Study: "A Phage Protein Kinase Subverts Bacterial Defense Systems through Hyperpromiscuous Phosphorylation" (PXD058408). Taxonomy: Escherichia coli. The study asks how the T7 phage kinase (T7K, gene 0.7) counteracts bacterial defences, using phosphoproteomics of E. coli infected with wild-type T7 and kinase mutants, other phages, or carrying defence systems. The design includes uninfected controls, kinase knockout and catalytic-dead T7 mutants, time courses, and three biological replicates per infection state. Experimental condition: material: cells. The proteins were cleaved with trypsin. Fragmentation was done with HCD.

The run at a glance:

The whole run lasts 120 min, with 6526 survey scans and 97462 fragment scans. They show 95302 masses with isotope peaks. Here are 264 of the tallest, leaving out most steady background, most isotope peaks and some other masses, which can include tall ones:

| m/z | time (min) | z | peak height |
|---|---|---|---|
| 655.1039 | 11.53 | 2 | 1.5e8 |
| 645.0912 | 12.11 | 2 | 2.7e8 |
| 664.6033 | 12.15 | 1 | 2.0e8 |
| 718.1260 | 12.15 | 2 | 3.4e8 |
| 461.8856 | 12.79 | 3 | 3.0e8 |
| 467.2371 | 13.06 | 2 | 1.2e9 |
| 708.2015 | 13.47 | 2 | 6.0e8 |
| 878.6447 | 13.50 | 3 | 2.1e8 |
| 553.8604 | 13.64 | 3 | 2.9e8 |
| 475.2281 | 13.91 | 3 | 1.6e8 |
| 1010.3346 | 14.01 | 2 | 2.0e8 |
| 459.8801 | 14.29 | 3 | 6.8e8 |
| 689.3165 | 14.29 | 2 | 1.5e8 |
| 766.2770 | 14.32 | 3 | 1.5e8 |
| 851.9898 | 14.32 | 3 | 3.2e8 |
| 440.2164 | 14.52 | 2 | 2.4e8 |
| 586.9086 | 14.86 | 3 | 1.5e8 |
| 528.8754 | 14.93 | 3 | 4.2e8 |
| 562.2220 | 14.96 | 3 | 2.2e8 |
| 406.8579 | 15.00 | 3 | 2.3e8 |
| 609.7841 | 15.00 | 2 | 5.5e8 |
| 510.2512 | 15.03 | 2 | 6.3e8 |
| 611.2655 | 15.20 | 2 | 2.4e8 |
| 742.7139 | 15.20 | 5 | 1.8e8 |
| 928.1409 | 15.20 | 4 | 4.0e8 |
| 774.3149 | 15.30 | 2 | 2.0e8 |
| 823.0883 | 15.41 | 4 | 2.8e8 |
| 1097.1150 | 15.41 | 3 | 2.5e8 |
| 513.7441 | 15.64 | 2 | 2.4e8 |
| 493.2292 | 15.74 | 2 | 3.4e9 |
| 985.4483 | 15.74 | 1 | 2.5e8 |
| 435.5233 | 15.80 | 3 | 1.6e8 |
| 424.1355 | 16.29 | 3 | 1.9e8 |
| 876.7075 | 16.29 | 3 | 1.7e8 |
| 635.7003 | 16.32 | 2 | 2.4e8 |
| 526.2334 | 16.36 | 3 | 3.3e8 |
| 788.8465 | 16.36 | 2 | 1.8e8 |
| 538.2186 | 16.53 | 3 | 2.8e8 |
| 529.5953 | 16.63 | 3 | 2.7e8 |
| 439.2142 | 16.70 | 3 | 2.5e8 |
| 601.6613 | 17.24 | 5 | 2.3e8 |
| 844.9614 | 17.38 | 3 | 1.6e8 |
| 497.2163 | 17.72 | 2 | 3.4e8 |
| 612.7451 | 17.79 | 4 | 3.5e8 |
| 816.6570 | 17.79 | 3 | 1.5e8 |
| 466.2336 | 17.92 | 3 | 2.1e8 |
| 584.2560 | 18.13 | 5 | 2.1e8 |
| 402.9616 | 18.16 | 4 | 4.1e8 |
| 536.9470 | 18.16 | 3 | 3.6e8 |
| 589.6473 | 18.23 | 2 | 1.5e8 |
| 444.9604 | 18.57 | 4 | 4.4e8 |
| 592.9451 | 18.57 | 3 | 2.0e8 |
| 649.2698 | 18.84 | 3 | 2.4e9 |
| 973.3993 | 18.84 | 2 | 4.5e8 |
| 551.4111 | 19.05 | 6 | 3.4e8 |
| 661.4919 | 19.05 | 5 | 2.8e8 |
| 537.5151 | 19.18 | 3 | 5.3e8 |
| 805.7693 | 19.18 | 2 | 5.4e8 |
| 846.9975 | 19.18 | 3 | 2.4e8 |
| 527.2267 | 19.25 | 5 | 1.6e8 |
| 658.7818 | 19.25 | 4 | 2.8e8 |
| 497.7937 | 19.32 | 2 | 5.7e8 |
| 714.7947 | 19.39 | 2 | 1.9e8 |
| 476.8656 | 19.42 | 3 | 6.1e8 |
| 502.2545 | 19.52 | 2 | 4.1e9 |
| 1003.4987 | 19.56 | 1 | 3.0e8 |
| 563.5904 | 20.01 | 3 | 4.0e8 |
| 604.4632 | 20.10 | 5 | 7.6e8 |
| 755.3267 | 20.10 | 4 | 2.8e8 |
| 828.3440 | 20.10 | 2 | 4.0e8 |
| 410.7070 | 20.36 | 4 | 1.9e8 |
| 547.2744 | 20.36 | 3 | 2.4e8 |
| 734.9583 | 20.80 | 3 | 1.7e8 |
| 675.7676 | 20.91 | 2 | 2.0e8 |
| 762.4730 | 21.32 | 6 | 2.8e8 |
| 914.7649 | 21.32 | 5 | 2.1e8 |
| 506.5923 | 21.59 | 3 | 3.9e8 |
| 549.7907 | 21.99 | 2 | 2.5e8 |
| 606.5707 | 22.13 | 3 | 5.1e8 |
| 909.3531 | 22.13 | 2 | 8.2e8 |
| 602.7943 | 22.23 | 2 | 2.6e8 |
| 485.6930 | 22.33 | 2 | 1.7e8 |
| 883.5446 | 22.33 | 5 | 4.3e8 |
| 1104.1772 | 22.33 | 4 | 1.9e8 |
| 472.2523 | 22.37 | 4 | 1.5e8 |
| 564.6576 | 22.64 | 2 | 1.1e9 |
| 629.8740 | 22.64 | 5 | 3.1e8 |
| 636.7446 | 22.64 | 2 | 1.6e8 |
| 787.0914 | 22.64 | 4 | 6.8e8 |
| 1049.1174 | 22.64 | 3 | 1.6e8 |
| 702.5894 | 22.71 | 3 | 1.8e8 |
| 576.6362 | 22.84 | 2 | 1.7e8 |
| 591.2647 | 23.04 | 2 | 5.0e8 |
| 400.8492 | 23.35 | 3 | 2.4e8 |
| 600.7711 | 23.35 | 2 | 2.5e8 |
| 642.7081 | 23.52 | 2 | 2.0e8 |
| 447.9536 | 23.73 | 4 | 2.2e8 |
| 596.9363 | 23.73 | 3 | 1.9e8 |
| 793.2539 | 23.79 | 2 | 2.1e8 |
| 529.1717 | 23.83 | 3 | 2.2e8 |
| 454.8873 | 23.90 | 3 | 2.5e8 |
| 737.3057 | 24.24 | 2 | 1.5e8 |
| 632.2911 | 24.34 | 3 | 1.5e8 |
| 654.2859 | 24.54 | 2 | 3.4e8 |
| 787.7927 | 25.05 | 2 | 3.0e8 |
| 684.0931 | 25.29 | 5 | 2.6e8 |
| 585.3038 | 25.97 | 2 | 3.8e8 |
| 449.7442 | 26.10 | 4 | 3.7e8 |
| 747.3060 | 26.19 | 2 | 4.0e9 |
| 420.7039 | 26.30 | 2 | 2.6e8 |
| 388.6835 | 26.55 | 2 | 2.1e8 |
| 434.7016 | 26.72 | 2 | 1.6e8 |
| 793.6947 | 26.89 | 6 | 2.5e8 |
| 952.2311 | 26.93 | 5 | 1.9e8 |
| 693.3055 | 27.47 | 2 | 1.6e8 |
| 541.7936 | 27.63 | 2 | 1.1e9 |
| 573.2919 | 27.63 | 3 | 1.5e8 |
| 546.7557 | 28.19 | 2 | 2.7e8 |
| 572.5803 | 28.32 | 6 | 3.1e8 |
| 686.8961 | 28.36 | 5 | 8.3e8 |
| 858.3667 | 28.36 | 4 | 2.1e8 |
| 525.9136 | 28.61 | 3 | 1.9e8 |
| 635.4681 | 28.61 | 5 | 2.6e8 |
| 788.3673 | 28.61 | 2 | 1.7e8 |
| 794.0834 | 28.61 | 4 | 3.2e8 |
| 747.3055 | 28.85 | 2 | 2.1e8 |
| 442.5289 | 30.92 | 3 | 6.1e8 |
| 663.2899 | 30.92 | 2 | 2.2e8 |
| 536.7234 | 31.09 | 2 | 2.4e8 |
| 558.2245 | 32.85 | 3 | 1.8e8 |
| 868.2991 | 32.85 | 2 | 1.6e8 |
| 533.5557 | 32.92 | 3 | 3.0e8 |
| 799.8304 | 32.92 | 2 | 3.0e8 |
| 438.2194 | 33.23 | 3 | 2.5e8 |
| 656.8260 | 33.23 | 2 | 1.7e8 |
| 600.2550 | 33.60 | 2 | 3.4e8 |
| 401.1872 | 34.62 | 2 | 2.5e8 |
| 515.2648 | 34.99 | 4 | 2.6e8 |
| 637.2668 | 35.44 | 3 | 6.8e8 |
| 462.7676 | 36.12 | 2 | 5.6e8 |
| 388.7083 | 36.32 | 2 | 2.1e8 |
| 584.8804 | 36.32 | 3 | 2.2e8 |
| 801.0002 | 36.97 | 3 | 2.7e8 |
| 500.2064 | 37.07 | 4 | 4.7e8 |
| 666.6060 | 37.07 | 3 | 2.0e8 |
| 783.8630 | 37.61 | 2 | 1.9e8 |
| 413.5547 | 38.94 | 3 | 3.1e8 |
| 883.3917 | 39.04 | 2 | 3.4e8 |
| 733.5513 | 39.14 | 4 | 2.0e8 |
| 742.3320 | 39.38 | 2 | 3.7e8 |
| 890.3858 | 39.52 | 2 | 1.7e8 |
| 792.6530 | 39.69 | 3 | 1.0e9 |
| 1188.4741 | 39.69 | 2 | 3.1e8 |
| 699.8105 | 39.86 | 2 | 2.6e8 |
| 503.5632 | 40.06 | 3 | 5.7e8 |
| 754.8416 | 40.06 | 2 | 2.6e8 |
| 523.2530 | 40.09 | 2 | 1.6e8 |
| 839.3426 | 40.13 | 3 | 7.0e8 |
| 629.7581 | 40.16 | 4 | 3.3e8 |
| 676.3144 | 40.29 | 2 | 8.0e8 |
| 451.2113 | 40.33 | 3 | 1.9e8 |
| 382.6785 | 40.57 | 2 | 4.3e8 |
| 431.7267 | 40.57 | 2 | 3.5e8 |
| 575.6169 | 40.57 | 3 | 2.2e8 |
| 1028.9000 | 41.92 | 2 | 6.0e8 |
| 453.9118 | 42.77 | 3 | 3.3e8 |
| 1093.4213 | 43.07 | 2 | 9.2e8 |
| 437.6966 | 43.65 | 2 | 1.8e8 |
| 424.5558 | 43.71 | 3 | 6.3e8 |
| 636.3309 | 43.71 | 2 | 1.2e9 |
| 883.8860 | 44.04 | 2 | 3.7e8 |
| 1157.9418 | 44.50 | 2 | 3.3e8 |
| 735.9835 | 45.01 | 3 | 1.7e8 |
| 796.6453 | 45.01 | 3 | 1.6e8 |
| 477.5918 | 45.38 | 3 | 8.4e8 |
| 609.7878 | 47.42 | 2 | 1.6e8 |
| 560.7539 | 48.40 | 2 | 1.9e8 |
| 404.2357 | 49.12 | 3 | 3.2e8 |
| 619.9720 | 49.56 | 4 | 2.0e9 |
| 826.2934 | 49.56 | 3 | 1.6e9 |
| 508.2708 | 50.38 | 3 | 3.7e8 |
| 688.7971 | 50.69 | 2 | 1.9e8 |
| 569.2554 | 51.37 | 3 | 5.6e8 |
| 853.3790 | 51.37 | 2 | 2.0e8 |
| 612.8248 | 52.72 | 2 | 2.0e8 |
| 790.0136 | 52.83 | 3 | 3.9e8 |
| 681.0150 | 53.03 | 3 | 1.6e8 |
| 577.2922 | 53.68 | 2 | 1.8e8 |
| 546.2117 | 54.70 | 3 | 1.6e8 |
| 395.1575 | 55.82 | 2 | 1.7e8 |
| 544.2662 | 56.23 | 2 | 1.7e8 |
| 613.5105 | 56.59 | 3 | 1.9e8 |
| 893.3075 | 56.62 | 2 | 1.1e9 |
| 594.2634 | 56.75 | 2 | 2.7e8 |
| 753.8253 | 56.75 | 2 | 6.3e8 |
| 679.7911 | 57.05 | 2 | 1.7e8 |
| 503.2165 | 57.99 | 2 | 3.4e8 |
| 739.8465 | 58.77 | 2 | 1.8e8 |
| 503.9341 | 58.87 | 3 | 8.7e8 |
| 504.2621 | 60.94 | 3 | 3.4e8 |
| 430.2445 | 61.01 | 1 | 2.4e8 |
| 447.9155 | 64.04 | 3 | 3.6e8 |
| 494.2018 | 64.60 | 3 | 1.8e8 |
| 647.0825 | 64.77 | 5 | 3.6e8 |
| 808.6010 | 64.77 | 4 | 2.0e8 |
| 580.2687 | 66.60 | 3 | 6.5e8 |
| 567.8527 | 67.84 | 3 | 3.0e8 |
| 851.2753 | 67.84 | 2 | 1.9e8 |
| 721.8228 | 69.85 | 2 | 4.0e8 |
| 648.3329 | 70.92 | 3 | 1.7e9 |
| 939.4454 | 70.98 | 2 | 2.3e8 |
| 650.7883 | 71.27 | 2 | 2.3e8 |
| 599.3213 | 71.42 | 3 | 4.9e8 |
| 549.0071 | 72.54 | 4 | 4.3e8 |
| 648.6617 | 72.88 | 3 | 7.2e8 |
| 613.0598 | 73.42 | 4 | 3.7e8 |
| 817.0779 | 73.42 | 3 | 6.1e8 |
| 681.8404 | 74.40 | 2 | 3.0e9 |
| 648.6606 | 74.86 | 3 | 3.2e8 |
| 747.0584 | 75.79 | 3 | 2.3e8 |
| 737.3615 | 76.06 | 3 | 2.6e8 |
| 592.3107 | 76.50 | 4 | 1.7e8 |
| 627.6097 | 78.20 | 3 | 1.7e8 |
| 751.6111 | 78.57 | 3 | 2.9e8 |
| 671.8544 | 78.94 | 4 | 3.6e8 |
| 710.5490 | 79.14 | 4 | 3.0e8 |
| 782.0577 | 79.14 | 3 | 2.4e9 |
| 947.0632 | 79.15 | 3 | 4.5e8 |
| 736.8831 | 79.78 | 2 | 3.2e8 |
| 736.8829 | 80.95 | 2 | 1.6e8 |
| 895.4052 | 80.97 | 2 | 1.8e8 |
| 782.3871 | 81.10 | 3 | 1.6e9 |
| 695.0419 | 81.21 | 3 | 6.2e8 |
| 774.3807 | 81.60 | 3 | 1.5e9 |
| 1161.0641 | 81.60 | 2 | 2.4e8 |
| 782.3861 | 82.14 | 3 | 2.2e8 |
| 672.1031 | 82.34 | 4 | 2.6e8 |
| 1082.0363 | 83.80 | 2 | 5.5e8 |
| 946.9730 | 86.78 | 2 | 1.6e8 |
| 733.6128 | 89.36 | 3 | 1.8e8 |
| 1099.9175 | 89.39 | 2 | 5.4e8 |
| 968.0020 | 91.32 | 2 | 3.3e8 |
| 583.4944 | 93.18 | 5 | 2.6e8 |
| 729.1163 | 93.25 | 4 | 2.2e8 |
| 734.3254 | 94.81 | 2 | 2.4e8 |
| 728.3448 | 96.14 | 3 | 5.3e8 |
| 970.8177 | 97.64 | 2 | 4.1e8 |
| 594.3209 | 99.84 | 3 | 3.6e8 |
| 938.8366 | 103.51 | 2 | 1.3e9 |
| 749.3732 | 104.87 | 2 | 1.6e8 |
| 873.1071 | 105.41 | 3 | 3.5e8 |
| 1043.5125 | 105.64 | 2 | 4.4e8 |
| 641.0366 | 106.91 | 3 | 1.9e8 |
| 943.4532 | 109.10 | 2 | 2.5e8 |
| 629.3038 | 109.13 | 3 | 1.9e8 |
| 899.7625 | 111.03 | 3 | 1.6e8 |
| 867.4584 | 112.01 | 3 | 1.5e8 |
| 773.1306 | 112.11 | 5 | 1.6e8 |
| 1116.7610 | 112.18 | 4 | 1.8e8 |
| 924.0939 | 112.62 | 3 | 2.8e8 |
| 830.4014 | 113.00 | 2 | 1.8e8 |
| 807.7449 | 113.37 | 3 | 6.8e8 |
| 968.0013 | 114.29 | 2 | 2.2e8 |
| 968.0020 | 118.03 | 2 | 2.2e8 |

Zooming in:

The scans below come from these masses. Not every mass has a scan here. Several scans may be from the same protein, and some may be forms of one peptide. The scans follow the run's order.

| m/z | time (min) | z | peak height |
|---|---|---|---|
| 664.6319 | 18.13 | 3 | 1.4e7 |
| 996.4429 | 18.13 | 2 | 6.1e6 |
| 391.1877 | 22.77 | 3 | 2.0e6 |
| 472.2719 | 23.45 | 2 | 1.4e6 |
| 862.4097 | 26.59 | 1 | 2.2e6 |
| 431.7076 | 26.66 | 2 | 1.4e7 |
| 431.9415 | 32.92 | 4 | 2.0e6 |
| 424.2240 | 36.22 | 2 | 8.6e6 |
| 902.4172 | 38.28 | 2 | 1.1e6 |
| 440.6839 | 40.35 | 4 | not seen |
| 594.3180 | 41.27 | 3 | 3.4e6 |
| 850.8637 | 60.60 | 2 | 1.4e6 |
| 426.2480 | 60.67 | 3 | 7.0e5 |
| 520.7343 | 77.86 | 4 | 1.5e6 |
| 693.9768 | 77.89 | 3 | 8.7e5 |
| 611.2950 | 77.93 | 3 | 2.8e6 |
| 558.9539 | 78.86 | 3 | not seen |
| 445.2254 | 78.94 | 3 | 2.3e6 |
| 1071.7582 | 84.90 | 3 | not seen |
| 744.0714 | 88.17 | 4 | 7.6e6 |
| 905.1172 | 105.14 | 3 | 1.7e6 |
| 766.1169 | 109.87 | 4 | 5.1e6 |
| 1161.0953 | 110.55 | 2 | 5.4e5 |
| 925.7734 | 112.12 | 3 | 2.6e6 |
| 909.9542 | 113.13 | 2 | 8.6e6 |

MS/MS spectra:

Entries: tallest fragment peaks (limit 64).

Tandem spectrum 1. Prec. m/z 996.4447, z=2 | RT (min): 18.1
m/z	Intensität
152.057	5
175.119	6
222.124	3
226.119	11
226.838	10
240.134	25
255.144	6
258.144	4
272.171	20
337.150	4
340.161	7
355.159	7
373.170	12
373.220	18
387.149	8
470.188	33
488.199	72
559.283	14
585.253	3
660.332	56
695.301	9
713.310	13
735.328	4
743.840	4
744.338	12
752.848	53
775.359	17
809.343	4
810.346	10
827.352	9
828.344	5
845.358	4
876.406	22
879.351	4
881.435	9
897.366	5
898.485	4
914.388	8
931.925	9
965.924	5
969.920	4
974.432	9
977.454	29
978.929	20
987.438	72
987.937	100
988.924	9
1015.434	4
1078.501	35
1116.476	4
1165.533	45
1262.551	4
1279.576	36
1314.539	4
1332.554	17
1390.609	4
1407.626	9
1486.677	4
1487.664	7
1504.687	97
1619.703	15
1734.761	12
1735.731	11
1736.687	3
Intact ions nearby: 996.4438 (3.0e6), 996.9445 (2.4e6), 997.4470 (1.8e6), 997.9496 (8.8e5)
Ions assigned:
* 175.119 = y1 +R
* 272.171 = y2 +P
* 373.220 = y3 +T
* 559.283 = y5 +GE
* 660.332 = y6 +T
* 775.359 = y7 +D
* 876.406 = y8 +T
* 977.454 = y9 +T
* 1078.501 = y10 +T
* 1165.533 = y11 +S
* 1279.576 = y12 +N
* 1407.626 = y13 +Q
* 1504.687 = y14 +P
* 752.848 = y14²⁺
* 1619.703 = y15 +D
* 931.925 = y17²⁺ +KD
* 258.144 = b2 +EK
* 373.170 = b3 +D
* 488.199 = b4 +D
* 585.253 = b5 +P
* 713.310 = b6 +Q
* 827.352 = b7 +N
* 914.388 = b8 +S
* 1015.434 = b9 +T
* 1116.476 = b10 +T
* 1332.554 = b12 +TD
* 255.144 = y2-NH3
* 1262.551 = y12-NH3
* 1390.609 = y13-NH3
* 1486.677 = y14-H2O
* 1487.664 = y14-NH3
* 743.840 = y14-H2O²⁺
* 744.338 = y14-NH3²⁺
* 240.134 = b2-H2O
* 355.159 = b3-H2O
* 470.188 = b4-H2O
* 695.301 = b6-H2O
* 809.343 = b7-H2O
* 897.366 = b8-NH3
* 1314.539 = b12-H2O
* 987.438 = precursor-H2O²⁺
* 987.937 = precursor-NH3²⁺
* 226.119 = int. PQ
* 340.161 = int. PQN
Candidate: EKDDPQNSTTTDTGETPR
ID confidence: 99%
Also possible: none close

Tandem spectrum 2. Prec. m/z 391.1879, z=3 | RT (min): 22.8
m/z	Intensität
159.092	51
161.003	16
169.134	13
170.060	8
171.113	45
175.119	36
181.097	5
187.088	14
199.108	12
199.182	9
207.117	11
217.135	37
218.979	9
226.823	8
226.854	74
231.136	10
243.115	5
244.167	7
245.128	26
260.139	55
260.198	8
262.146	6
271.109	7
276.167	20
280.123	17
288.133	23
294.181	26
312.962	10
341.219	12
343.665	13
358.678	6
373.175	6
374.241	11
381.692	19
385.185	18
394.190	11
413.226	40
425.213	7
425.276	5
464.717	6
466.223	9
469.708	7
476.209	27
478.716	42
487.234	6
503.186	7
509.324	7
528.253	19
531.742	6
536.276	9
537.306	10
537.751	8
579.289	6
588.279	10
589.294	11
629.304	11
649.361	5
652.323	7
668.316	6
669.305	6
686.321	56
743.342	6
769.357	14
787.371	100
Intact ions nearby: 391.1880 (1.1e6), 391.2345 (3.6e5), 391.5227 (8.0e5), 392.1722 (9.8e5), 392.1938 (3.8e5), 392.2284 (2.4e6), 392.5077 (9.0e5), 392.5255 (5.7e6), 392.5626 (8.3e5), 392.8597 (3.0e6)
Ions assigned:
* 175.119 = y1 +R
* 276.167 = y2 +T
* 413.226 = y3 +H
* 207.117 = y3²⁺
* 528.253 = y4 +D
* 629.304 = y5 +T
* 686.321 = y6 +G
* 343.665 = y6²⁺
* 787.371 = y7 +T
* 394.190 = y7²⁺
* 487.234 = y8²⁺ +W
* 537.751 = y9²⁺ +T
* 199.108 = b2 +PT
* 385.185 = b3 +W
* 668.316 = y6-H2O
* 769.357 = y7-H2O
* 478.716 = y8-NH3²⁺
* 181.097 = b2-H2O
* 171.113 = a2
* 260.139 = int. TW-CO
* 288.133 = int. TW
* 159.092 = W immonium
Candidate: PTWTGTDHTR
ID confidence: 99%
Also possible: none close

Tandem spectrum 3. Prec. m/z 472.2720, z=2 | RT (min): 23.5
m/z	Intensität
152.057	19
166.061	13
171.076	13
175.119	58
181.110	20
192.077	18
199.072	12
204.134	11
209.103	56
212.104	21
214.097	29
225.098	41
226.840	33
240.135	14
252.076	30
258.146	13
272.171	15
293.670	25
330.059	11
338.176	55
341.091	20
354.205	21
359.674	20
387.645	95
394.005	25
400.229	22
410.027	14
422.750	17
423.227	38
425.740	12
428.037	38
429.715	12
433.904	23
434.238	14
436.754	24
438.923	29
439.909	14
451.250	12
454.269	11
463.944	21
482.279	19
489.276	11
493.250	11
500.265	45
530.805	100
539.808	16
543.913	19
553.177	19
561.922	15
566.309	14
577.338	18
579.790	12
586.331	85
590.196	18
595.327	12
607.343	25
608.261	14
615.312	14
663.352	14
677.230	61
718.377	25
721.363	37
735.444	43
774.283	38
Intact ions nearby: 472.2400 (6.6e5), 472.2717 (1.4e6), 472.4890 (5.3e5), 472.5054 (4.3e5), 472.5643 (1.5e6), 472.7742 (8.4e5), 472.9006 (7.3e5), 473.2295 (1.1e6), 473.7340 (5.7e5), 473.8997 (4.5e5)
Ions assigned:
* 607.343 = y5
* 735.444 = y6 +K
* 436.754 = y7²⁺ +H
* 209.103 = b2 +AH
* 258.146 = y2-H2O
* 181.110 = a2
Candidate: AHKFALEK
ID confidence: 90%
Also possible: none close

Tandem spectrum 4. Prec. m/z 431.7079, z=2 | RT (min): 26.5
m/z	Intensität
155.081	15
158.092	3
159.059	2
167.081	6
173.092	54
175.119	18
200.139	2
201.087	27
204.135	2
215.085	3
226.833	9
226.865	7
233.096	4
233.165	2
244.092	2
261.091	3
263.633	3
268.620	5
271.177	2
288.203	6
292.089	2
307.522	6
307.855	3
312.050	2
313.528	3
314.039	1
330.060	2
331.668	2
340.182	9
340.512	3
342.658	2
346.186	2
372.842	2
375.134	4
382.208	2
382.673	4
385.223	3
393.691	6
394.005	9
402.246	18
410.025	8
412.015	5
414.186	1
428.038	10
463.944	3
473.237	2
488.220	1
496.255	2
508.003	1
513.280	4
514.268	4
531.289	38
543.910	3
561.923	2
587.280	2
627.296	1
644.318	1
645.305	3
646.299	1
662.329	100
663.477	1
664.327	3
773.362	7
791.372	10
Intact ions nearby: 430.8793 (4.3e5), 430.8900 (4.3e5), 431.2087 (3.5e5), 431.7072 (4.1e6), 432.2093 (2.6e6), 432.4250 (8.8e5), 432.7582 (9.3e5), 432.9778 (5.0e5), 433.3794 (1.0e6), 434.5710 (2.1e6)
Ions assigned:
* 175.119 = y1 +R
* 288.203 = y2 +L
* 402.246 = y3 +N
* 531.289 = y4 +E
* 662.329 = y5 +M
* 331.668 = y5²⁺
* 791.372 = y6 +E
* 201.087 = b2 +AE
* 158.092 = y1-NH3
* 271.177 = y2-NH3
* 385.223 = y3-NH3
* 513.280 = y4-H2O
* 644.318 = y5-H2O
* 645.305 = y5-NH3
* 773.362 = y6-H2O
* 173.092 = a2
* 233.096 = int. EM-CO
* 244.092 = int. EN
* 261.091 = int. EM
* 375.134 = int. MEN
* 488.220 = int. MENL
Candidate: AEMENLR
ID confidence: 99%
Also possible: none close

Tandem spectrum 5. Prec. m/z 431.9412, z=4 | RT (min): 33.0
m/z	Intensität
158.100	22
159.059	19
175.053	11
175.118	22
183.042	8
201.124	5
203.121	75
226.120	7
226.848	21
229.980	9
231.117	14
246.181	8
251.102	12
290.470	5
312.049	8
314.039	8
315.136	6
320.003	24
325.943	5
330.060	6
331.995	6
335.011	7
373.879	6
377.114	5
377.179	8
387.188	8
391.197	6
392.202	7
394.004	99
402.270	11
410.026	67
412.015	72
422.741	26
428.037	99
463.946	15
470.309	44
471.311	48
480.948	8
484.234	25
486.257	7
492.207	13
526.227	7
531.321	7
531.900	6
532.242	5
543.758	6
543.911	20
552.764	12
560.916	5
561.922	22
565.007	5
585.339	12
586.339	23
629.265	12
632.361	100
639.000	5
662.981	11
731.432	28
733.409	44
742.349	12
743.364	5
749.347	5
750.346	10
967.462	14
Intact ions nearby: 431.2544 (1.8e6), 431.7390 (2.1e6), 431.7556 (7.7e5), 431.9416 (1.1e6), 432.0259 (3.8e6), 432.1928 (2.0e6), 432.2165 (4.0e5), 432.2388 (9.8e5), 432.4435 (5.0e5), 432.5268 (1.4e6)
Ions assigned:
* 175.118 = y1 +R
* 377.179 = y3 +SD
* 492.207 = y4 +D
* 629.265 = y5 +H
* 315.136 = y5²⁺
* 742.349 = y6 +I
* 967.462 = y8 +PQ
* 484.234 = y8²⁺
* 552.764 = y9²⁺ +H
* 543.758 = y9-H2O²⁺
Candidate: MC[Carbamidomethyl]DTIHPQIHDSDR
ID confidence: 90%
Also possible: none close

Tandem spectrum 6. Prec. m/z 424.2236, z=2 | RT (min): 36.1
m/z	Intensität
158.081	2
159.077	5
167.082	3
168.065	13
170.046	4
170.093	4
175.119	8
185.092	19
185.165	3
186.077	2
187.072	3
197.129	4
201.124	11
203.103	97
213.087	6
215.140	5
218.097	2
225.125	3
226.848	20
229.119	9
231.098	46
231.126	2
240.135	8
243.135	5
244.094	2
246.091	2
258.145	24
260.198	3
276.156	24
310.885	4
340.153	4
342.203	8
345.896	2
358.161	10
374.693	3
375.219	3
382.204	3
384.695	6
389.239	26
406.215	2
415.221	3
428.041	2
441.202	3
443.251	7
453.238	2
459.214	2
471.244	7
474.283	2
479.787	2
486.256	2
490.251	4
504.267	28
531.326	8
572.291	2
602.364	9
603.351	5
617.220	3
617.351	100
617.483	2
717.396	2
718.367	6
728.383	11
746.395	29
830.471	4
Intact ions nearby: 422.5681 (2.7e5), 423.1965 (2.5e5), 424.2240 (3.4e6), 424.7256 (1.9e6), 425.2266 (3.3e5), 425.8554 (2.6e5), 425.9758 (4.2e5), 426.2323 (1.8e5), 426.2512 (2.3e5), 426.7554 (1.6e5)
Ions assigned:
* 276.156 = y2 +EK
* 389.239 = y3 +I
* 504.267 = y4 +D
* 617.351 = y5 +L
* 746.395 = y6 +E
* 231.098 = b2 +TE
* 459.214 = b4 +LD
* 572.291 = b5 +I
* 258.145 = y2-H2O
* 486.256 = y4-H2O
* 728.383 = y6-H2O
* 213.087 = b2-H2O
* 441.202 = b4-H2O
* 203.103 = a2
* 415.221 = precursor-H2O²⁺
* 201.124 = int. LD-CO
* 215.140 = int. EL-CO
* 225.125 = int. EL-H2O
* 229.119 = int. LD
* 243.135 = int. EL
* 340.153 = int. ELD-H2O
* 342.203 = int. LDI
* 358.161 = int. ELD
* 471.244 = int. ELDI
Candidate: TELDIEK
ID confidence: 99%
Also possible: none close

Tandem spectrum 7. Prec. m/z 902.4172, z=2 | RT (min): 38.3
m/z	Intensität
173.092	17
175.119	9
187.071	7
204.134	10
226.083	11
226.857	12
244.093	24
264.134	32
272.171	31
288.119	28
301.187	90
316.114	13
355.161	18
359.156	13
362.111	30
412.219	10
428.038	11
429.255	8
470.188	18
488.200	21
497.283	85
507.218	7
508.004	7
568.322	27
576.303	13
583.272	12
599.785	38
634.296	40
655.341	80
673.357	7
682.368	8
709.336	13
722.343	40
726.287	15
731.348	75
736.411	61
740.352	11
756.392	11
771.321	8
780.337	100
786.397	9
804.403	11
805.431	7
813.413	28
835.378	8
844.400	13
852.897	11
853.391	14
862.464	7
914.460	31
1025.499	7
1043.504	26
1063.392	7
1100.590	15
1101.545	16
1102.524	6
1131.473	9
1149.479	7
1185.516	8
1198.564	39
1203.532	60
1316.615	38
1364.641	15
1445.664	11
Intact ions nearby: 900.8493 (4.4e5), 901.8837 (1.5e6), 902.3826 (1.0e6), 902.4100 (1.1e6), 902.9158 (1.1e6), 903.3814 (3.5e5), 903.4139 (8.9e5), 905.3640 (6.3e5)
Ions assigned:
* 204.134 = y2 +GK
* 301.187 = y3 +P
* 655.341 = y6 +PEQ
* 756.392 = y7 +T
* 813.413 = y8 +G
* 914.460 = y9 +T
* 1043.504 = y10 +E
* 1203.532 = y11 +C[Carbamidomethyl]
* 1316.615 = y12 +L
* 1445.664 = y13 +E
* 173.092 = b2 +TA
* 288.119 = b3 +D
* 359.156 = b4 +A
* 488.200 = b5 +E
* 1149.479 = b11
* 412.219 = y4-NH3
* 1025.499 = y10-H2O
* 1185.516 = y11-H2O
* 470.188 = b5-H2O
* 583.272 = b6-H2O
* 1131.473 = b11-H2O
* 316.114 = int. DAE
* 355.161 = int. PEQ
Candidate: TADAELC[Carbamidomethyl]ETGTPEQPGK
ID confidence: 90%
Also possible: none close

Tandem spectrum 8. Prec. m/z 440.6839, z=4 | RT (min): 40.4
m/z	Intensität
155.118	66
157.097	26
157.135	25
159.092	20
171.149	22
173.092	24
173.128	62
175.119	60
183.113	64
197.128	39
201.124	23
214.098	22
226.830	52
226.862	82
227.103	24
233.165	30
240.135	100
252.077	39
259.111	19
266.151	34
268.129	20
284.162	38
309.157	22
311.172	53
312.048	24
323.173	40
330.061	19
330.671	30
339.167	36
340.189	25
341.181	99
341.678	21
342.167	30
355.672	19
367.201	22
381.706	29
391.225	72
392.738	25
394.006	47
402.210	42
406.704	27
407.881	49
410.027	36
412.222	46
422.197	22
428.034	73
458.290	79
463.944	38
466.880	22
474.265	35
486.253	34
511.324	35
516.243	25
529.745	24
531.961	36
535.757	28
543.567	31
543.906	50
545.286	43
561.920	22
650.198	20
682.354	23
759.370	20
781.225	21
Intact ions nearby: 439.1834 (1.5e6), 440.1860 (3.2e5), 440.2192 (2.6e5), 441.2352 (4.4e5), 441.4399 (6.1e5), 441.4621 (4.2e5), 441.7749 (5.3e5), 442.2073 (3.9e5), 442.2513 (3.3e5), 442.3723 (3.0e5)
Ions assigned:
* 175.119 = y1 +R
* 545.286 = y4 +WSP
* 682.354 = y5 +H
* 341.678 = y5²⁺
* 516.243 = y8²⁺ +YGE
* 466.880 = y11³⁺ +HET
* 543.567 = y13³⁺ +DD
* 159.092 = W immonium
* 543.906 = y13³⁺ iso1
Candidate: MDDHETYGEHWSPR
ID confidence: 90%
Also possible: none close

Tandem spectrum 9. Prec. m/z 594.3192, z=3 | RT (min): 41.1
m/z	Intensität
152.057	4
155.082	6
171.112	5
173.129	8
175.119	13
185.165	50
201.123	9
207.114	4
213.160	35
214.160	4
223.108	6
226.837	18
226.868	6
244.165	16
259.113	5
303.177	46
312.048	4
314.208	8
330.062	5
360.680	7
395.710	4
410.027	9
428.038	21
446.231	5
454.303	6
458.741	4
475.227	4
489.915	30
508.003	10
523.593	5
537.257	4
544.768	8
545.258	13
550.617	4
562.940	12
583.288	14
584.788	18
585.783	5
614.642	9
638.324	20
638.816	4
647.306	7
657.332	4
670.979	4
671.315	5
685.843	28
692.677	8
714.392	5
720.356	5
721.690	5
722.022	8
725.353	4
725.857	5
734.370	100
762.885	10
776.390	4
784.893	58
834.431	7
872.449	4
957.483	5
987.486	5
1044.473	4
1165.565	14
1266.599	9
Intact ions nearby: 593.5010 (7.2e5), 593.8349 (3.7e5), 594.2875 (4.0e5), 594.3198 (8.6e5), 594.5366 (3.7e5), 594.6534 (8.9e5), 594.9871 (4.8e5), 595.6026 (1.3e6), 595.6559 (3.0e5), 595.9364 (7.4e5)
Ions assigned:
* 175.119 = y1 +R
* 303.177 = y2 +Q
* 475.227 = y4 +GD
* 1044.473 = y10
* 657.332 = y12²⁺ +IR
* 685.843 = y13²⁺ +G
* 734.370 = y14²⁺ +P
* 489.915 = y14³⁺
* 784.893 = y15²⁺ +T
* 834.431 = y16²⁺ +V
* 213.160 = b2 +LV
* 314.208 = b3 +T
* 725.857 = y14-NH3²⁺
* 185.165 = a2
* 155.082 = int. PG
* 171.112 = int. GI
* 173.129 = int. VT-CO
* 201.123 = int. VT
* 214.160 = b2 iso1
Candidate: LVTPGIRPQGSEAGDQR
ID confidence: 99%
Also possible: none close

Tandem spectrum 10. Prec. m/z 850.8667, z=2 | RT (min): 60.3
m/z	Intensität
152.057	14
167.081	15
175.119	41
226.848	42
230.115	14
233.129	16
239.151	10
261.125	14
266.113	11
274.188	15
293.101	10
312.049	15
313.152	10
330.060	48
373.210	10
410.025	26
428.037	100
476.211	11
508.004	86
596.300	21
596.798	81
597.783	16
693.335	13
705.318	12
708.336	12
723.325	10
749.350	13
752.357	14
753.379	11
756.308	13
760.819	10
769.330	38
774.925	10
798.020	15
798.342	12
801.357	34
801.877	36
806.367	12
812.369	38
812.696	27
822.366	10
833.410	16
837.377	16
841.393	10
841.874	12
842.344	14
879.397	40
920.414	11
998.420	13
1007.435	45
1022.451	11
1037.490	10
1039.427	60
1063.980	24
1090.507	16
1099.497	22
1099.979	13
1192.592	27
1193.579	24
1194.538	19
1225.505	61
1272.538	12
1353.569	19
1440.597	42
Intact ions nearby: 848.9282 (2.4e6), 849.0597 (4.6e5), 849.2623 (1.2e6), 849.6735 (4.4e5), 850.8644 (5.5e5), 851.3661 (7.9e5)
Ions assigned:
* 175.119 = y1 +R
* 693.335 = y5
* 822.366 = y6 +E
* 879.397 = y7 +G
* 1039.427 = y8 +C[Carbamidomethyl]
* 1225.505 = y9 +W
* 1353.569 = y10 +Q
* 1440.597 = y11 +S
* 769.330 = y12²⁺ +P
* 261.125 = b2 +YP
* 476.211 = b4 +SQ
* 760.819 = y12-NH3²⁺
* 233.129 = a2
* 842.344 = precursor-NH3²⁺
* 313.152 = int. PSQ
Candidate: YPSQWC[Carbamidomethyl]GEQQFDR
ID confidence: 90%
Also possible: none close

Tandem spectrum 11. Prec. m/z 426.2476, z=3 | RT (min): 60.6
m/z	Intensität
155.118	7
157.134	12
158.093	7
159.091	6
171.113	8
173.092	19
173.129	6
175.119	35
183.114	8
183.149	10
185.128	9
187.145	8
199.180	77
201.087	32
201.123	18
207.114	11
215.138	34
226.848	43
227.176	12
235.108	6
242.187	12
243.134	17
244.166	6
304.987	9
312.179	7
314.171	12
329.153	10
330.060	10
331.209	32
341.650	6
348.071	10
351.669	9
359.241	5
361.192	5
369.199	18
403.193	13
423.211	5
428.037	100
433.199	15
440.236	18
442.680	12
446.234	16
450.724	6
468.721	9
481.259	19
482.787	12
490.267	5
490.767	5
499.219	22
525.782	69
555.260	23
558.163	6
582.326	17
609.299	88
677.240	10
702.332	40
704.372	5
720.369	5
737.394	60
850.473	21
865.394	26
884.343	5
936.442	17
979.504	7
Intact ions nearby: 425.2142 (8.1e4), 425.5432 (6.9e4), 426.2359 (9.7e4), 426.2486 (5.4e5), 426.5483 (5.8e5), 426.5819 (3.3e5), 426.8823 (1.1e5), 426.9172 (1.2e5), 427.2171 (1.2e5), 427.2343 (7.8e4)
Ions assigned:
* 175.119 = y1 +R
* 331.209 = y3 +GV
* 446.234 = y4 +D
* 609.299 = y5 +Y
* 737.394 = y6 +K
* 369.199 = y6²⁺
* 850.473 = y7 +I
* 979.504 = y8 +E
* 490.267 = y8²⁺
* 525.782 = y9²⁺ +A
* 582.326 = y10²⁺ +I
* 227.176 = b2 +LI
* 158.093 = y1-NH3
* 720.369 = y6-NH3
* 481.259 = y8-H2O²⁺
* 199.180 = a2
* 157.134 = int. IA-CO
* 173.092 = int. AE-CO
* 185.128 = int. IA
* 201.087 = int. AE
* 215.138 = int. EI-CO
* 242.187 = int. IK
* 243.134 = int. EI
* 314.171 = int. IAE
* 490.767 = y8²⁺ iso1
Candidate: LIAEIKYDGVR
ID confidence: 99%
Also possible: none close

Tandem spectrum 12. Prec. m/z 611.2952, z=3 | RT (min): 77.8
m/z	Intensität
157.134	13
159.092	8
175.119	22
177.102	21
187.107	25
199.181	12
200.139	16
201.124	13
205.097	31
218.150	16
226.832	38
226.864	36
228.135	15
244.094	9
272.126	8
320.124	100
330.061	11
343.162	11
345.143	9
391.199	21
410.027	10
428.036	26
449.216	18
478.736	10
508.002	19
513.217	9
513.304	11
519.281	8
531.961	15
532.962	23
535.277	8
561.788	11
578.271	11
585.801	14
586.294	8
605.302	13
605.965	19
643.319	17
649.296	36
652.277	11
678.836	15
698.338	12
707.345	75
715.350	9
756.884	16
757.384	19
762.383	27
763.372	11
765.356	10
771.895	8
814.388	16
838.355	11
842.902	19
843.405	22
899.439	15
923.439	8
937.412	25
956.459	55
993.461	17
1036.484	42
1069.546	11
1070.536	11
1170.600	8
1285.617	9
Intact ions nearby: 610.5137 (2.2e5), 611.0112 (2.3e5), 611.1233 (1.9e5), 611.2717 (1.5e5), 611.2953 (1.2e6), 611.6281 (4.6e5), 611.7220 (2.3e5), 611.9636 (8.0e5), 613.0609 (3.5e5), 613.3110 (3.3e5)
Ions assigned:
* 218.150 = y2 +AK
* 449.216 = y4 +AC[Carbamidomethyl]
* 649.296 = y6 +AE
* 762.383 = y7 +I
* 899.439 = y8 +H
* 956.459 = y9 +G
* 478.736 = y9²⁺
* 1069.546 = y10 +L
* 535.277 = y10²⁺
* 1170.600 = y11 +T
* 585.801 = y11²⁺
* 1285.617 = y12 +D
* 643.319 = y12²⁺
* 678.836 = y13²⁺ +A
* 707.345 = y14²⁺ +G
* 756.884 = y15²⁺ +V
* 814.388 = y16²⁺ +D
* 842.902 = y17²⁺ +G
* 205.097 = b2 +FG
* 320.124 = b3 +D
* 200.139 = y2-H2O
* 201.124 = y2-NH3
* 698.338 = y14-H2O²⁺
* 177.102 = a2
* 228.135 = int. VGA
* 244.094 = int. GAD
* 272.126 = int. GDV
* 343.162 = int. DVGA
* 345.143 = int. GADT
* 757.384 = y15²⁺ iso1
* 843.405 = y17²⁺ iso1
Candidate: FGDVGADTLGHIAEAC[Carbamidomethyl]AK
ID confidence: 99%
Also possible: none close

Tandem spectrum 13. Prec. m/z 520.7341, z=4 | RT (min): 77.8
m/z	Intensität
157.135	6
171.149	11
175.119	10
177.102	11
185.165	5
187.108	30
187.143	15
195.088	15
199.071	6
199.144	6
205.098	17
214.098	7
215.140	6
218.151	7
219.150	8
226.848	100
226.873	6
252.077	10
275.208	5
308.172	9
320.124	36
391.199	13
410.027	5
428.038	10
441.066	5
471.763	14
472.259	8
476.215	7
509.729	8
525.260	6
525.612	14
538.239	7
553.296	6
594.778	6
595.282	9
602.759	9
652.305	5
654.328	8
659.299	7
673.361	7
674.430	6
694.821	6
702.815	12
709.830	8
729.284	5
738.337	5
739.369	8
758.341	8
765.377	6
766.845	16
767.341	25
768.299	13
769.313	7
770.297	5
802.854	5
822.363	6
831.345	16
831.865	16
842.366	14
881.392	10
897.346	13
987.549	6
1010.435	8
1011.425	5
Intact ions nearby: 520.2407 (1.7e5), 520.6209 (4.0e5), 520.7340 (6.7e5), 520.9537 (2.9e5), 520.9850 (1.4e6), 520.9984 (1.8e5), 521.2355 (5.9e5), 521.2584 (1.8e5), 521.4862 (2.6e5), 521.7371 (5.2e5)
Relative to scan 12, this peptide measures about 248.04 Da heavier. Recurring here: that scan's b2, b3 and y2. Shifted by that mass, divided by the ion's charge: that scan's y6 to 897.346, y7 to 1010.435, y9²⁺ to 602.759, y10²⁺ to 659.299, y11²⁺ to 709.830.
Ions assigned:
* 218.151 = y2 +AK
* 897.346 = y6
* 1010.435 = y7 +I
* 602.759 = y9²⁺ +GH
* 659.299 = y10²⁺ +L
* 709.830 = y11²⁺ +T
* 767.341 = y12²⁺ +D
* 802.854 = y13²⁺ +A
* 205.098 = b2 +FG
* 320.124 = b3 +D
* 476.215 = b5 +VG
* 758.341 = y12-H2O²⁺
* 822.363 = y14-H2O²⁺
* 177.102 = a2
* 308.172 = int. LGH
Candidate: FGDVGADTLGHIAEAC[Glutathione]AK
ID confidence: 85%
Also possible: none close

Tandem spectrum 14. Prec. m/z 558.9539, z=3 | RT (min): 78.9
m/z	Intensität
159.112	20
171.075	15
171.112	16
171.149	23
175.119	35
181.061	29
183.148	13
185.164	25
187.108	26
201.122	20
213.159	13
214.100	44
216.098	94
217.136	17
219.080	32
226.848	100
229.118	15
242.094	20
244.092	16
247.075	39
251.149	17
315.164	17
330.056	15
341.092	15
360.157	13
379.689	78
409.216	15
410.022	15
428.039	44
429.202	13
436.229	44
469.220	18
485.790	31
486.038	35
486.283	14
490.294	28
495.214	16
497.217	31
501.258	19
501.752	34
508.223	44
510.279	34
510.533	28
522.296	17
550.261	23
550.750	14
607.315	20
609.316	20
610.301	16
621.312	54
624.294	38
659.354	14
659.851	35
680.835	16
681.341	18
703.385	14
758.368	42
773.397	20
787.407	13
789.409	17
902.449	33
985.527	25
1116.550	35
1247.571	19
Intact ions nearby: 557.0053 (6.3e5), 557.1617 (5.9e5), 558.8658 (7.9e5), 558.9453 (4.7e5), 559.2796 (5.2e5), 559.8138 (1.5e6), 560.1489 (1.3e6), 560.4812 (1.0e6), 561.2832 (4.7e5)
Ions assigned:
* 175.119 = y1 +R
* 409.216 = y3 +YA
* 522.296 = y4 +L
* 659.354 = y5 +H
* 902.449 = y7 +EN
* 501.258 = y8²⁺ +V
* 1116.550 = y9 +D
* 1247.571 = y10 +M
* 624.294 = y10²⁺
* 680.835 = y11²⁺ +I
* 216.098 = b2 +SQ
* 315.164 = b3 +V
* 773.397 = b7
* 550.261 = y9-NH3²⁺
* 360.157 = int. IMD
* 681.341 = y11²⁺ iso1
Candidate: SQVIMDVENHLYAR
ID confidence: 90%
Also possible: none close

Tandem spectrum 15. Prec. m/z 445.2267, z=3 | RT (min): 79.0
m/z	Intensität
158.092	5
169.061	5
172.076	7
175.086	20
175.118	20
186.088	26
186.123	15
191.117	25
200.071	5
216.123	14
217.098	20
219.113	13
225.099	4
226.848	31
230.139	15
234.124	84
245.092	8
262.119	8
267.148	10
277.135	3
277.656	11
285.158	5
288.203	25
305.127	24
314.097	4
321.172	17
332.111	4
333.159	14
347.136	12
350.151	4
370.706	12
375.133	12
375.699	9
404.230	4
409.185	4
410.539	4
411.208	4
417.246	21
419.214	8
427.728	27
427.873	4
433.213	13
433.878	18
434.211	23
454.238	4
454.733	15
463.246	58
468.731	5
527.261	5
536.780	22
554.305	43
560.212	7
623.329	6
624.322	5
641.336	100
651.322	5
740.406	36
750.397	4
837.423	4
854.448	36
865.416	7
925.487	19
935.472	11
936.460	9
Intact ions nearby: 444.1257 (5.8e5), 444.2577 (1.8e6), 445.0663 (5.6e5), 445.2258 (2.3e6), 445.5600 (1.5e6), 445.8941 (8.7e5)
Ions assigned:
* 175.118 = y1 +R
* 288.203 = y2 +L
* 417.246 = y3 +E
* 554.305 = y4 +H
* 277.656 = y4²⁺
* 641.336 = y5 +S
* 321.172 = y5²⁺
* 740.406 = y6 +V
* 370.706 = y6²⁺
* 854.448 = y7 +N
* 427.728 = y7²⁺
* 925.487 = y8 +A
* 463.246 = y8²⁺
* 536.780 = y9²⁺ +F
* 262.119 = b2 +NF
* 409.185 = b3 +F
* 158.092 = y1-NH3
* 623.329 = y5-H2O
* 837.423 = y7-NH3
* 419.214 = y7-NH3²⁺
* 454.238 = y8-H2O²⁺
* 454.733 = y8-NH3²⁺
* 245.092 = b2-NH3
* 234.124 = a2
* 186.088 = int. AN
* 191.117 = int. FA-CO
* 219.113 = int. FA
* 225.099 = int. SH
* 285.158 = int. ANV
Candidate: NFFANVSHELR
ID confidence: 99%
Also possible: none close

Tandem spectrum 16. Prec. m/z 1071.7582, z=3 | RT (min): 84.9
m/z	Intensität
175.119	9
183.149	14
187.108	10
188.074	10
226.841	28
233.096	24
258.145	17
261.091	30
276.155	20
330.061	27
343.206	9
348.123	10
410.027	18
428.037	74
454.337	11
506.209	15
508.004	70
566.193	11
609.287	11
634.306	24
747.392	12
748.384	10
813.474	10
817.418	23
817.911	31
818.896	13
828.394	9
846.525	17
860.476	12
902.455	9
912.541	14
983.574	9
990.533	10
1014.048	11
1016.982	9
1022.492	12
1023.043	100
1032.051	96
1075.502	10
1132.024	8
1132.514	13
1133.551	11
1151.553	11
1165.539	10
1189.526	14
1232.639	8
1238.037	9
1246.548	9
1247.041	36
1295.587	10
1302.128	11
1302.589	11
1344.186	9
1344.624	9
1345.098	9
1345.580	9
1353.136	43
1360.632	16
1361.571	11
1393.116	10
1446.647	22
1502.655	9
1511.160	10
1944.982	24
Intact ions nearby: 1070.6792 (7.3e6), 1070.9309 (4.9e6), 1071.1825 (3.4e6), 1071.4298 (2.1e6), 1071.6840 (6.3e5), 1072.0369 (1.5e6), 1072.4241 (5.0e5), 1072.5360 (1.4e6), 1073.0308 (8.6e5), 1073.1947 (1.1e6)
Ions assigned: none
Candidate: none found

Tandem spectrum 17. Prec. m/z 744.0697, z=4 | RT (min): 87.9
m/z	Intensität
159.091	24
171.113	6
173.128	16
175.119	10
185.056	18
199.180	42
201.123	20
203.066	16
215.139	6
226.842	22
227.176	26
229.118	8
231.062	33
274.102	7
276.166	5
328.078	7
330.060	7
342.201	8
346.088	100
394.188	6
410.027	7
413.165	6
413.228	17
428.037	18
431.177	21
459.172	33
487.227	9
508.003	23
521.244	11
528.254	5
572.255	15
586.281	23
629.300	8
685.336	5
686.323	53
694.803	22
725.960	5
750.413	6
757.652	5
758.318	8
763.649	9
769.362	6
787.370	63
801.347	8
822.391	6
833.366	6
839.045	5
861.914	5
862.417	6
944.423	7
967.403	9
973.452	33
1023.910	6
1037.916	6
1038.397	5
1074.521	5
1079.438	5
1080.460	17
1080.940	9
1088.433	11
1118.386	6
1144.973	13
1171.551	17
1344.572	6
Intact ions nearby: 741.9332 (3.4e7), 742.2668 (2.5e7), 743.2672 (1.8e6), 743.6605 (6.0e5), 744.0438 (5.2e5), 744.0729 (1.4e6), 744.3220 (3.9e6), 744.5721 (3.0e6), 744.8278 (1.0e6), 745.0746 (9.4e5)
Relative to scan 2, the neutral mass is about 1801.71 Da heavier. Shared peaks include scan 2's y2, y3, y4, y5, y6, y7, y7²⁺ and y8²⁺.
Ions assigned:
* 175.119 = y1 +R
* 276.166 = y2 +T
* 413.228 = y3 +H
* 528.254 = y4 +D
* 629.300 = y5 +T
* 686.323 = y6 +G
* 787.370 = y7 +T
* 394.188 = y7²⁺
* 973.452 = y8 +W
* 487.227 = y8²⁺
* 1171.551 = y10 +PT
* 586.281 = y10²⁺
* 1037.916 = y16²⁺
* 1088.433 = y17²⁺ +T
* 725.960 = y17³⁺
* 1144.973 = y18²⁺ +L
* 763.649 = y18³⁺
* 801.347 = y19³⁺ +I
* 839.045 = y20³⁺ +L
* 231.062 = b2 +DD
* 346.088 = b3 +D
* 459.172 = b4 +I
* 572.255 = b5 +L
* 685.336 = b6 +I
* 769.362 = y7-H2O
* 1079.438 = y17-H2O²⁺
* 328.078 = b3-H2O
* 203.066 = a2
* 431.177 = a4
* 199.180 = int. IL-CO
* 201.123 = int. DI-CO
* 215.139 = int. LT
* 227.176 = int. IL
* 229.118 = int. DI
* 274.102 = int. GTD
* 342.201 = int. DIL
* 159.091 = W immonium
Candidate: DDDILILTADHGC[Glutathione]DPTWTGTDHTR
ID confidence: 80%
Also possible: none close

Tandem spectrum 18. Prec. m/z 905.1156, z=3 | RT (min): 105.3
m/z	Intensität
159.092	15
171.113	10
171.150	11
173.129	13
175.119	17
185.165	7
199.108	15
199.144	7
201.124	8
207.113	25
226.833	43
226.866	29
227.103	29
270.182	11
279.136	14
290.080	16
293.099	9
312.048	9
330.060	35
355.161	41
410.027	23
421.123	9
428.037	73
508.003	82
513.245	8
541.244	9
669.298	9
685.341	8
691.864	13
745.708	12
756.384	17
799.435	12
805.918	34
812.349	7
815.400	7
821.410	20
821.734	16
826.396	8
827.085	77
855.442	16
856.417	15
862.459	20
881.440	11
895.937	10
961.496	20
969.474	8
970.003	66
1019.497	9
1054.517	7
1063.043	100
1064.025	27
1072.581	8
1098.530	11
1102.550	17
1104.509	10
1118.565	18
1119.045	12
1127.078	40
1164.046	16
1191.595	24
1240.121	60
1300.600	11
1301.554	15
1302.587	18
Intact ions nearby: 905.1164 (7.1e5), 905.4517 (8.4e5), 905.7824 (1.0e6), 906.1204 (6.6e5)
Ions assigned:
* 175.119 = y1 +R
* 799.435 = y6
* 691.864 = y11²⁺
* 756.384 = y12²⁺ +E
* 805.918 = y13²⁺ +V
* 862.459 = y14²⁺ +I
* 970.003 = y16²⁺ +QS
* 1063.043 = y17²⁺ +W
* 1127.078 = y18²⁺ +Q
* 1191.595 = y19²⁺ +E
* 1240.121 = y20²⁺ +P
* 827.085 = y20³⁺
* 881.440 = y21³⁺ +Y
* 961.496 = y16-NH3²⁺
* 1118.565 = y18-NH3²⁺
* 207.113 = a2
* 355.161 = int. PEQ
* 541.244 = int. PEQW
* 669.298 = int. PEQWQ
* 159.092 = W immonium
Candidate: AYPEQWQSIVEANNQRPPMWLR
ID confidence: 99%
Also possible: none close

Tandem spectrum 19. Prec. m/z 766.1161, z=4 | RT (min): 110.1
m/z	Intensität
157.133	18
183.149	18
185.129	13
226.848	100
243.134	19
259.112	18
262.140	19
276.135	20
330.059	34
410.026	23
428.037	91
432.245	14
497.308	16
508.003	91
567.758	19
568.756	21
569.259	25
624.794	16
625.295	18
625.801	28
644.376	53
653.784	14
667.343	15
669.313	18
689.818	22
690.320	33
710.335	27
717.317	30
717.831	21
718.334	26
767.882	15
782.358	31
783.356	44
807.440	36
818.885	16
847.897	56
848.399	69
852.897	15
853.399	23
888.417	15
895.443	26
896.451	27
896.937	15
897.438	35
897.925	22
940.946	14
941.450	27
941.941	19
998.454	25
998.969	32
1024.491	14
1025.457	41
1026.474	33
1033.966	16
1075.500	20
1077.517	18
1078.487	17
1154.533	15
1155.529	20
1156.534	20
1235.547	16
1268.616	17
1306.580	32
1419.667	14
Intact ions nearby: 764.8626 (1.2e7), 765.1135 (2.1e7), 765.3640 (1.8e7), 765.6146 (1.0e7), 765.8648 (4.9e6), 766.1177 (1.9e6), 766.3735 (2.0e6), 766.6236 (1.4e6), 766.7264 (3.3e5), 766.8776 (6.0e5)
Ions assigned:
* 262.140 = y2 +DK
* 432.245 = y4 +GL
* 1075.500 = y9
* 1235.547 = y10 +C[Carbamidomethyl]
* 1306.580 = y11 +A
* 653.784 = y11²⁺
* 1419.667 = y12 +I
* 710.335 = y12²⁺
* 847.897 = y14²⁺ +FQ
* 897.438 = y15²⁺ +V
* 940.946 = y16²⁺ +S
* 998.454 = y17²⁺ +D
* 1033.966 = y18²⁺ +A
* 497.308 = b5
* 644.376 = b6 +F
* 807.440 = b7 +Y
* 1268.616 = b12
* 888.417 = y15-H2O²⁺
* 1025.457 = y18-NH3²⁺
* 625.801 = b12-H2O²⁺
* 848.399 = y14²⁺ iso1
* 941.450 = y16²⁺ iso1
Candidate: TGKPIFYTSADSVFQIAC[Carbamidomethyl]HEETFGLDK
ID confidence: 90%
Also possible: none close

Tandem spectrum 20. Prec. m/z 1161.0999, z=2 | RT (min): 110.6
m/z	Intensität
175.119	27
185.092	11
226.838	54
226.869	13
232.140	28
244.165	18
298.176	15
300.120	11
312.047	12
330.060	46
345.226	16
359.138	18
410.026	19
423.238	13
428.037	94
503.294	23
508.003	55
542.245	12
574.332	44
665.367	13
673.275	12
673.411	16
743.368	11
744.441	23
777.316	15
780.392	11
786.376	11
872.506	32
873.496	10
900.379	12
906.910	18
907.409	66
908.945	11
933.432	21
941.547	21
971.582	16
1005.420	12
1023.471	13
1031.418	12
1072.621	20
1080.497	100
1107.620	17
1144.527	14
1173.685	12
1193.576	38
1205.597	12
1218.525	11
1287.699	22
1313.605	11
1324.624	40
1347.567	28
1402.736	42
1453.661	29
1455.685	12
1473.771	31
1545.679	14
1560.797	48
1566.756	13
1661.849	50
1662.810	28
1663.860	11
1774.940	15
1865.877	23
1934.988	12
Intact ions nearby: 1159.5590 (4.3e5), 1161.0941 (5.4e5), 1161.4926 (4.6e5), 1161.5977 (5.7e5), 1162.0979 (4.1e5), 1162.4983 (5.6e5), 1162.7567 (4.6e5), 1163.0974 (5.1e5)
Ions assigned:
* 175.119 = y1 +R
* 232.140 = y2 +G
* 345.226 = y3 +I
* 503.294 = y5 +SA
* 574.332 = y6 +A
* 673.411 = y7 +V
* 744.441 = y8 +A
* 872.506 = y9 +Q
* 971.582 = y10 +V
* 1072.621 = y11 +T
* 1287.699 = y13 +NT
* 1402.736 = y14 +D
* 1473.771 = y15 +A
* 1560.797 = y16 +S
* 1661.849 = y17 +T
* 1774.940 = y18 +L
* 1934.988 = y19 +C[Carbamidomethyl]
* 185.092 = b2-H2O
* 298.176 = b3-H2O
* 743.368 = b7-H2O
Candidate: TTLAC[Carbamidomethyl]LTSADNTTVQAVASAIGR
ID confidence: 99%
Also possible: none close

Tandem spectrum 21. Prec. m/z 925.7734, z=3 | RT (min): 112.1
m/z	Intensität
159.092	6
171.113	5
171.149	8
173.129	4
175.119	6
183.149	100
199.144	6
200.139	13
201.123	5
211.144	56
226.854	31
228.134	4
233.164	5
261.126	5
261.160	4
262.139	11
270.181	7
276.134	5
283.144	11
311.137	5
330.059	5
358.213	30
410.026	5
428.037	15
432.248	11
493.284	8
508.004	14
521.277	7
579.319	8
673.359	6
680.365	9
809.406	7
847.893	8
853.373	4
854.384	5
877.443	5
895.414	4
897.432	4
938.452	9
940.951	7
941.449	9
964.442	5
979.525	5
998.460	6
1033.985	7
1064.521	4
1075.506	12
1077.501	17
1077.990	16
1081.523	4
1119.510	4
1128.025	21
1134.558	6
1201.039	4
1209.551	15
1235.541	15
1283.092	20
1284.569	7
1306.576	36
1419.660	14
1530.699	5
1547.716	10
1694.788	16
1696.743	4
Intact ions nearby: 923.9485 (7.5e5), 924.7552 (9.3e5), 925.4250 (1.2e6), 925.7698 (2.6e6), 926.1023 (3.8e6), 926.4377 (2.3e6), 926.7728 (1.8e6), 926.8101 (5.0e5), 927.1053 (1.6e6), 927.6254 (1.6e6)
Against scan 19, the neutral mass is about 286.14 Da lighter. The peaks in common include scan 19's y10, y11, y12, y14²⁺, y15²⁺, y16²⁺, y17²⁺ and y18²⁺.
Ions assigned:
* 262.139 = y2 +DK
* 432.248 = y4 +GL
* 579.319 = y5 +F
* 680.365 = y6 +T
* 809.406 = y7 +E
* 938.452 = y8 +E
* 1075.506 = y9 +H
* 1235.541 = y10 +C[Carbamidomethyl]
* 1306.576 = y11 +A
* 1419.660 = y12 +I
* 1547.716 = y13 +Q
* 1694.788 = y14 +F
* 847.893 = y14²⁺
* 897.432 = y15²⁺ +V
* 940.951 = y16²⁺ +S
* 998.460 = y17²⁺ +D
* 1033.985 = y18²⁺ +A
* 1077.501 = y19²⁺ +S
* 1128.025 = y20²⁺ +T
* 1209.551 = y21²⁺ +Y
* 1283.092 = y22²⁺ +F
* 211.144 = b2 +PI
* 358.213 = b3 +F
* 521.277 = b4 +Y
* 895.414 = b8
* 1081.523 = b10 +SV
* 1201.039 = b21²⁺
* 1530.699 = y13-NH3
* 1119.510 = y20-NH3²⁺
* 964.442 = b9-H2O
* 183.149 = a2
* 493.284 = a4
* 171.113 = int. GL
* 233.164 = int. IF-CO
* 261.160 = int. IF
* 276.134 = int. FQ
* 283.144 = int. FY-CO
* 311.137 = int. FY
* 941.449 = y16²⁺ iso1
Candidate: PIFYTSADSVFQIAC[Carbamidomethyl]HEETFGLDK
ID confidence: 99%
Also possible: none close

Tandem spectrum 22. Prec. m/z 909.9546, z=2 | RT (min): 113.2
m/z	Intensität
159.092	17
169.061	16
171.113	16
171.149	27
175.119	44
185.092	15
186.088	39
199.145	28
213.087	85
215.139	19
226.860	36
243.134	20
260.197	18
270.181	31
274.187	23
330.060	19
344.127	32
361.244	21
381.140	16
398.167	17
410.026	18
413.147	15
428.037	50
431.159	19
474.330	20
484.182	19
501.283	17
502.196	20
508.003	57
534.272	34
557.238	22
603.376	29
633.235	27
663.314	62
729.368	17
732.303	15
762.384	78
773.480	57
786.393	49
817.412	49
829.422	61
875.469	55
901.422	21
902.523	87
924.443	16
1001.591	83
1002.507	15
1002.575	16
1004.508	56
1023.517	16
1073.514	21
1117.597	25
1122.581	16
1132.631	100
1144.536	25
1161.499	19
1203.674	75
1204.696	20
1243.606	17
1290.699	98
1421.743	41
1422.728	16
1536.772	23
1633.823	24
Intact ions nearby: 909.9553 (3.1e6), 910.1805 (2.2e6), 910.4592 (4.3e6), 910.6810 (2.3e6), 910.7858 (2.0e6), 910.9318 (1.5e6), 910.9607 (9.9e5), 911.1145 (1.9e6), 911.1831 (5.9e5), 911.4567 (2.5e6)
Ions assigned:
* 260.197 = y2 +LK
* 361.244 = y3 +T
* 474.330 = y4 +L
* 603.376 = y5 +E
* 773.480 = y7 +GI
* 902.523 = y8 +E
* 1001.591 = y9 +V
* 1132.631 = y10 +M
* 1203.674 = y11 +A
* 1290.699 = y12 +S
* 1421.743 = y13 +M
* 1536.772 = y14 +D
* 1633.823 = y15 +P
* 817.412 = y15²⁺
* 186.088 = b2 +AN
* 398.167 = b4 +PD
* 169.061 = b2-NH3
* 381.140 = b4-NH3
* 344.127 = int. PDM
* 431.159 = int. PDMS
* 502.196 = int. PDMSA
* 633.235 = int. PDMSAM
Candidate: ANPDMSAMVEGIELTLK
ID confidence: 99%
Also possible: none close
Probable co-eluting peptide: NMITGAAQMDGAILVVAATDGPMPQTR, 3+, precursor 910.45. Ions: y1 175.119, y4 501.283, y7 786.393, y8 901.422, y10 1073.514, b12 1161.499, y12 1243.606

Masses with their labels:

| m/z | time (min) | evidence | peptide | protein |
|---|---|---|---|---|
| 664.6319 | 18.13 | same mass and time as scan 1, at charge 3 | EKDDPQNSTTTDTGETPR | cirA |
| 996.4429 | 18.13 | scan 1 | EKDDPQNSTTTDTGETPR | cirA |
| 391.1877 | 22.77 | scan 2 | PTWTGTDHTR | deoB |
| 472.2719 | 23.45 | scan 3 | AHKFALEK | grpE |
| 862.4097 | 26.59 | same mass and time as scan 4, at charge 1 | AEMENLR | grpE |
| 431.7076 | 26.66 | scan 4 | AEMENLR | grpE |
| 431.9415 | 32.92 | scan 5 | MC[Carbamidomethyl]DTIHPQIHDSDR | mdoD |
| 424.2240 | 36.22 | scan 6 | TELDIEK | grpE |
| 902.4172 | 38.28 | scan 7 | TADAELC[Carbamidomethyl]ETGTPEQPGK | rsmB |
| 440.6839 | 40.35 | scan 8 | MDDHETYGEHWSPR | cirA |
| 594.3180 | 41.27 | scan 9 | LVTPGIRPQGSEAGDQR | pyrF |
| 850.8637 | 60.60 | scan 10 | YPSQWC[Carbamidomethyl]GEQQFDR | rsmB |
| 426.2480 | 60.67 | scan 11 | LIAEIKYDGVR | - |
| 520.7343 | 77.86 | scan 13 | FGDVGADTLGHIAEAC[Glutathione]AK | deoB |
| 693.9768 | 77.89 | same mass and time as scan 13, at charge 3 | FGDVGADTLGHIAEAC[Glutathione]AK | deoB |
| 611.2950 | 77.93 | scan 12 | FGDVGADTLGHIAEAC[Carbamidomethyl]AK | deoB |
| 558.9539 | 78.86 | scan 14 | SQVIMDVENHLYAR | mdoD |
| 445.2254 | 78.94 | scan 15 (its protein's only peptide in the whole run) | NFFANVSHELR | phoR (rests on one peptide) |
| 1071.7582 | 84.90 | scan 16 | unlabelled | - |
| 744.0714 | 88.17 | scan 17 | DDDILILTADHGC[Glutathione]DPTWTGTDHTR (uncertain) | deoB, if the peptide is right |
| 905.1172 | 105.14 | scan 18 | AYPEQWQSIVEANNQRPPMWLR | rsmB |
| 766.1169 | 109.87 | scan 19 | TGKPIFYTSADSVFQIAC[Carbamidomethyl]HEETFGLDK | deoB |
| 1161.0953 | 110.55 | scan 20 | TTLAC[Carbamidomethyl]LTSADNTTVQAVASAIGR | - |
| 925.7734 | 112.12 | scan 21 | PIFYTSADSVFQIAC[Carbamidomethyl]HEETFGLDK | deoB |
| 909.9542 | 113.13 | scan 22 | ANPDMSAMVEGIELTLK | grpE |

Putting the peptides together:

- Scans 1 and 8: 2 peptides of Colicin I receptor (cirA, P17315). These scans cover residues 211-228 and 384-397 of its 663 residues.
- Scans 2, 12, 13, 19 and 21: 4 peptides of Phosphopentomutase (deoB, P0A6K8). These scans cover residues 23-40, 163-189 and 352-361 of its 407 residues. Scan 17 may belong here too.
- Scans 3, 4, 6 and 22: 4 peptides of Protein GrpE (grpE, Q7ABI1). These scans cover residues 67-73, 76-90 and 112-128 of its 197 residues.
- Scans 5 and 14: 2 peptides of Glucans biosynthesis protein D (mdoD, P40120). These scans cover residues 253-266 and 290-303 of its 551 residues.
- Scans 7, 10 and 18: 3 peptides of Ribosomal RNA small subunit methyltransferase B (rsmB, Q8XEE5). These scans cover residues 156-177, 306-318 and 393-409 of its 429 residues.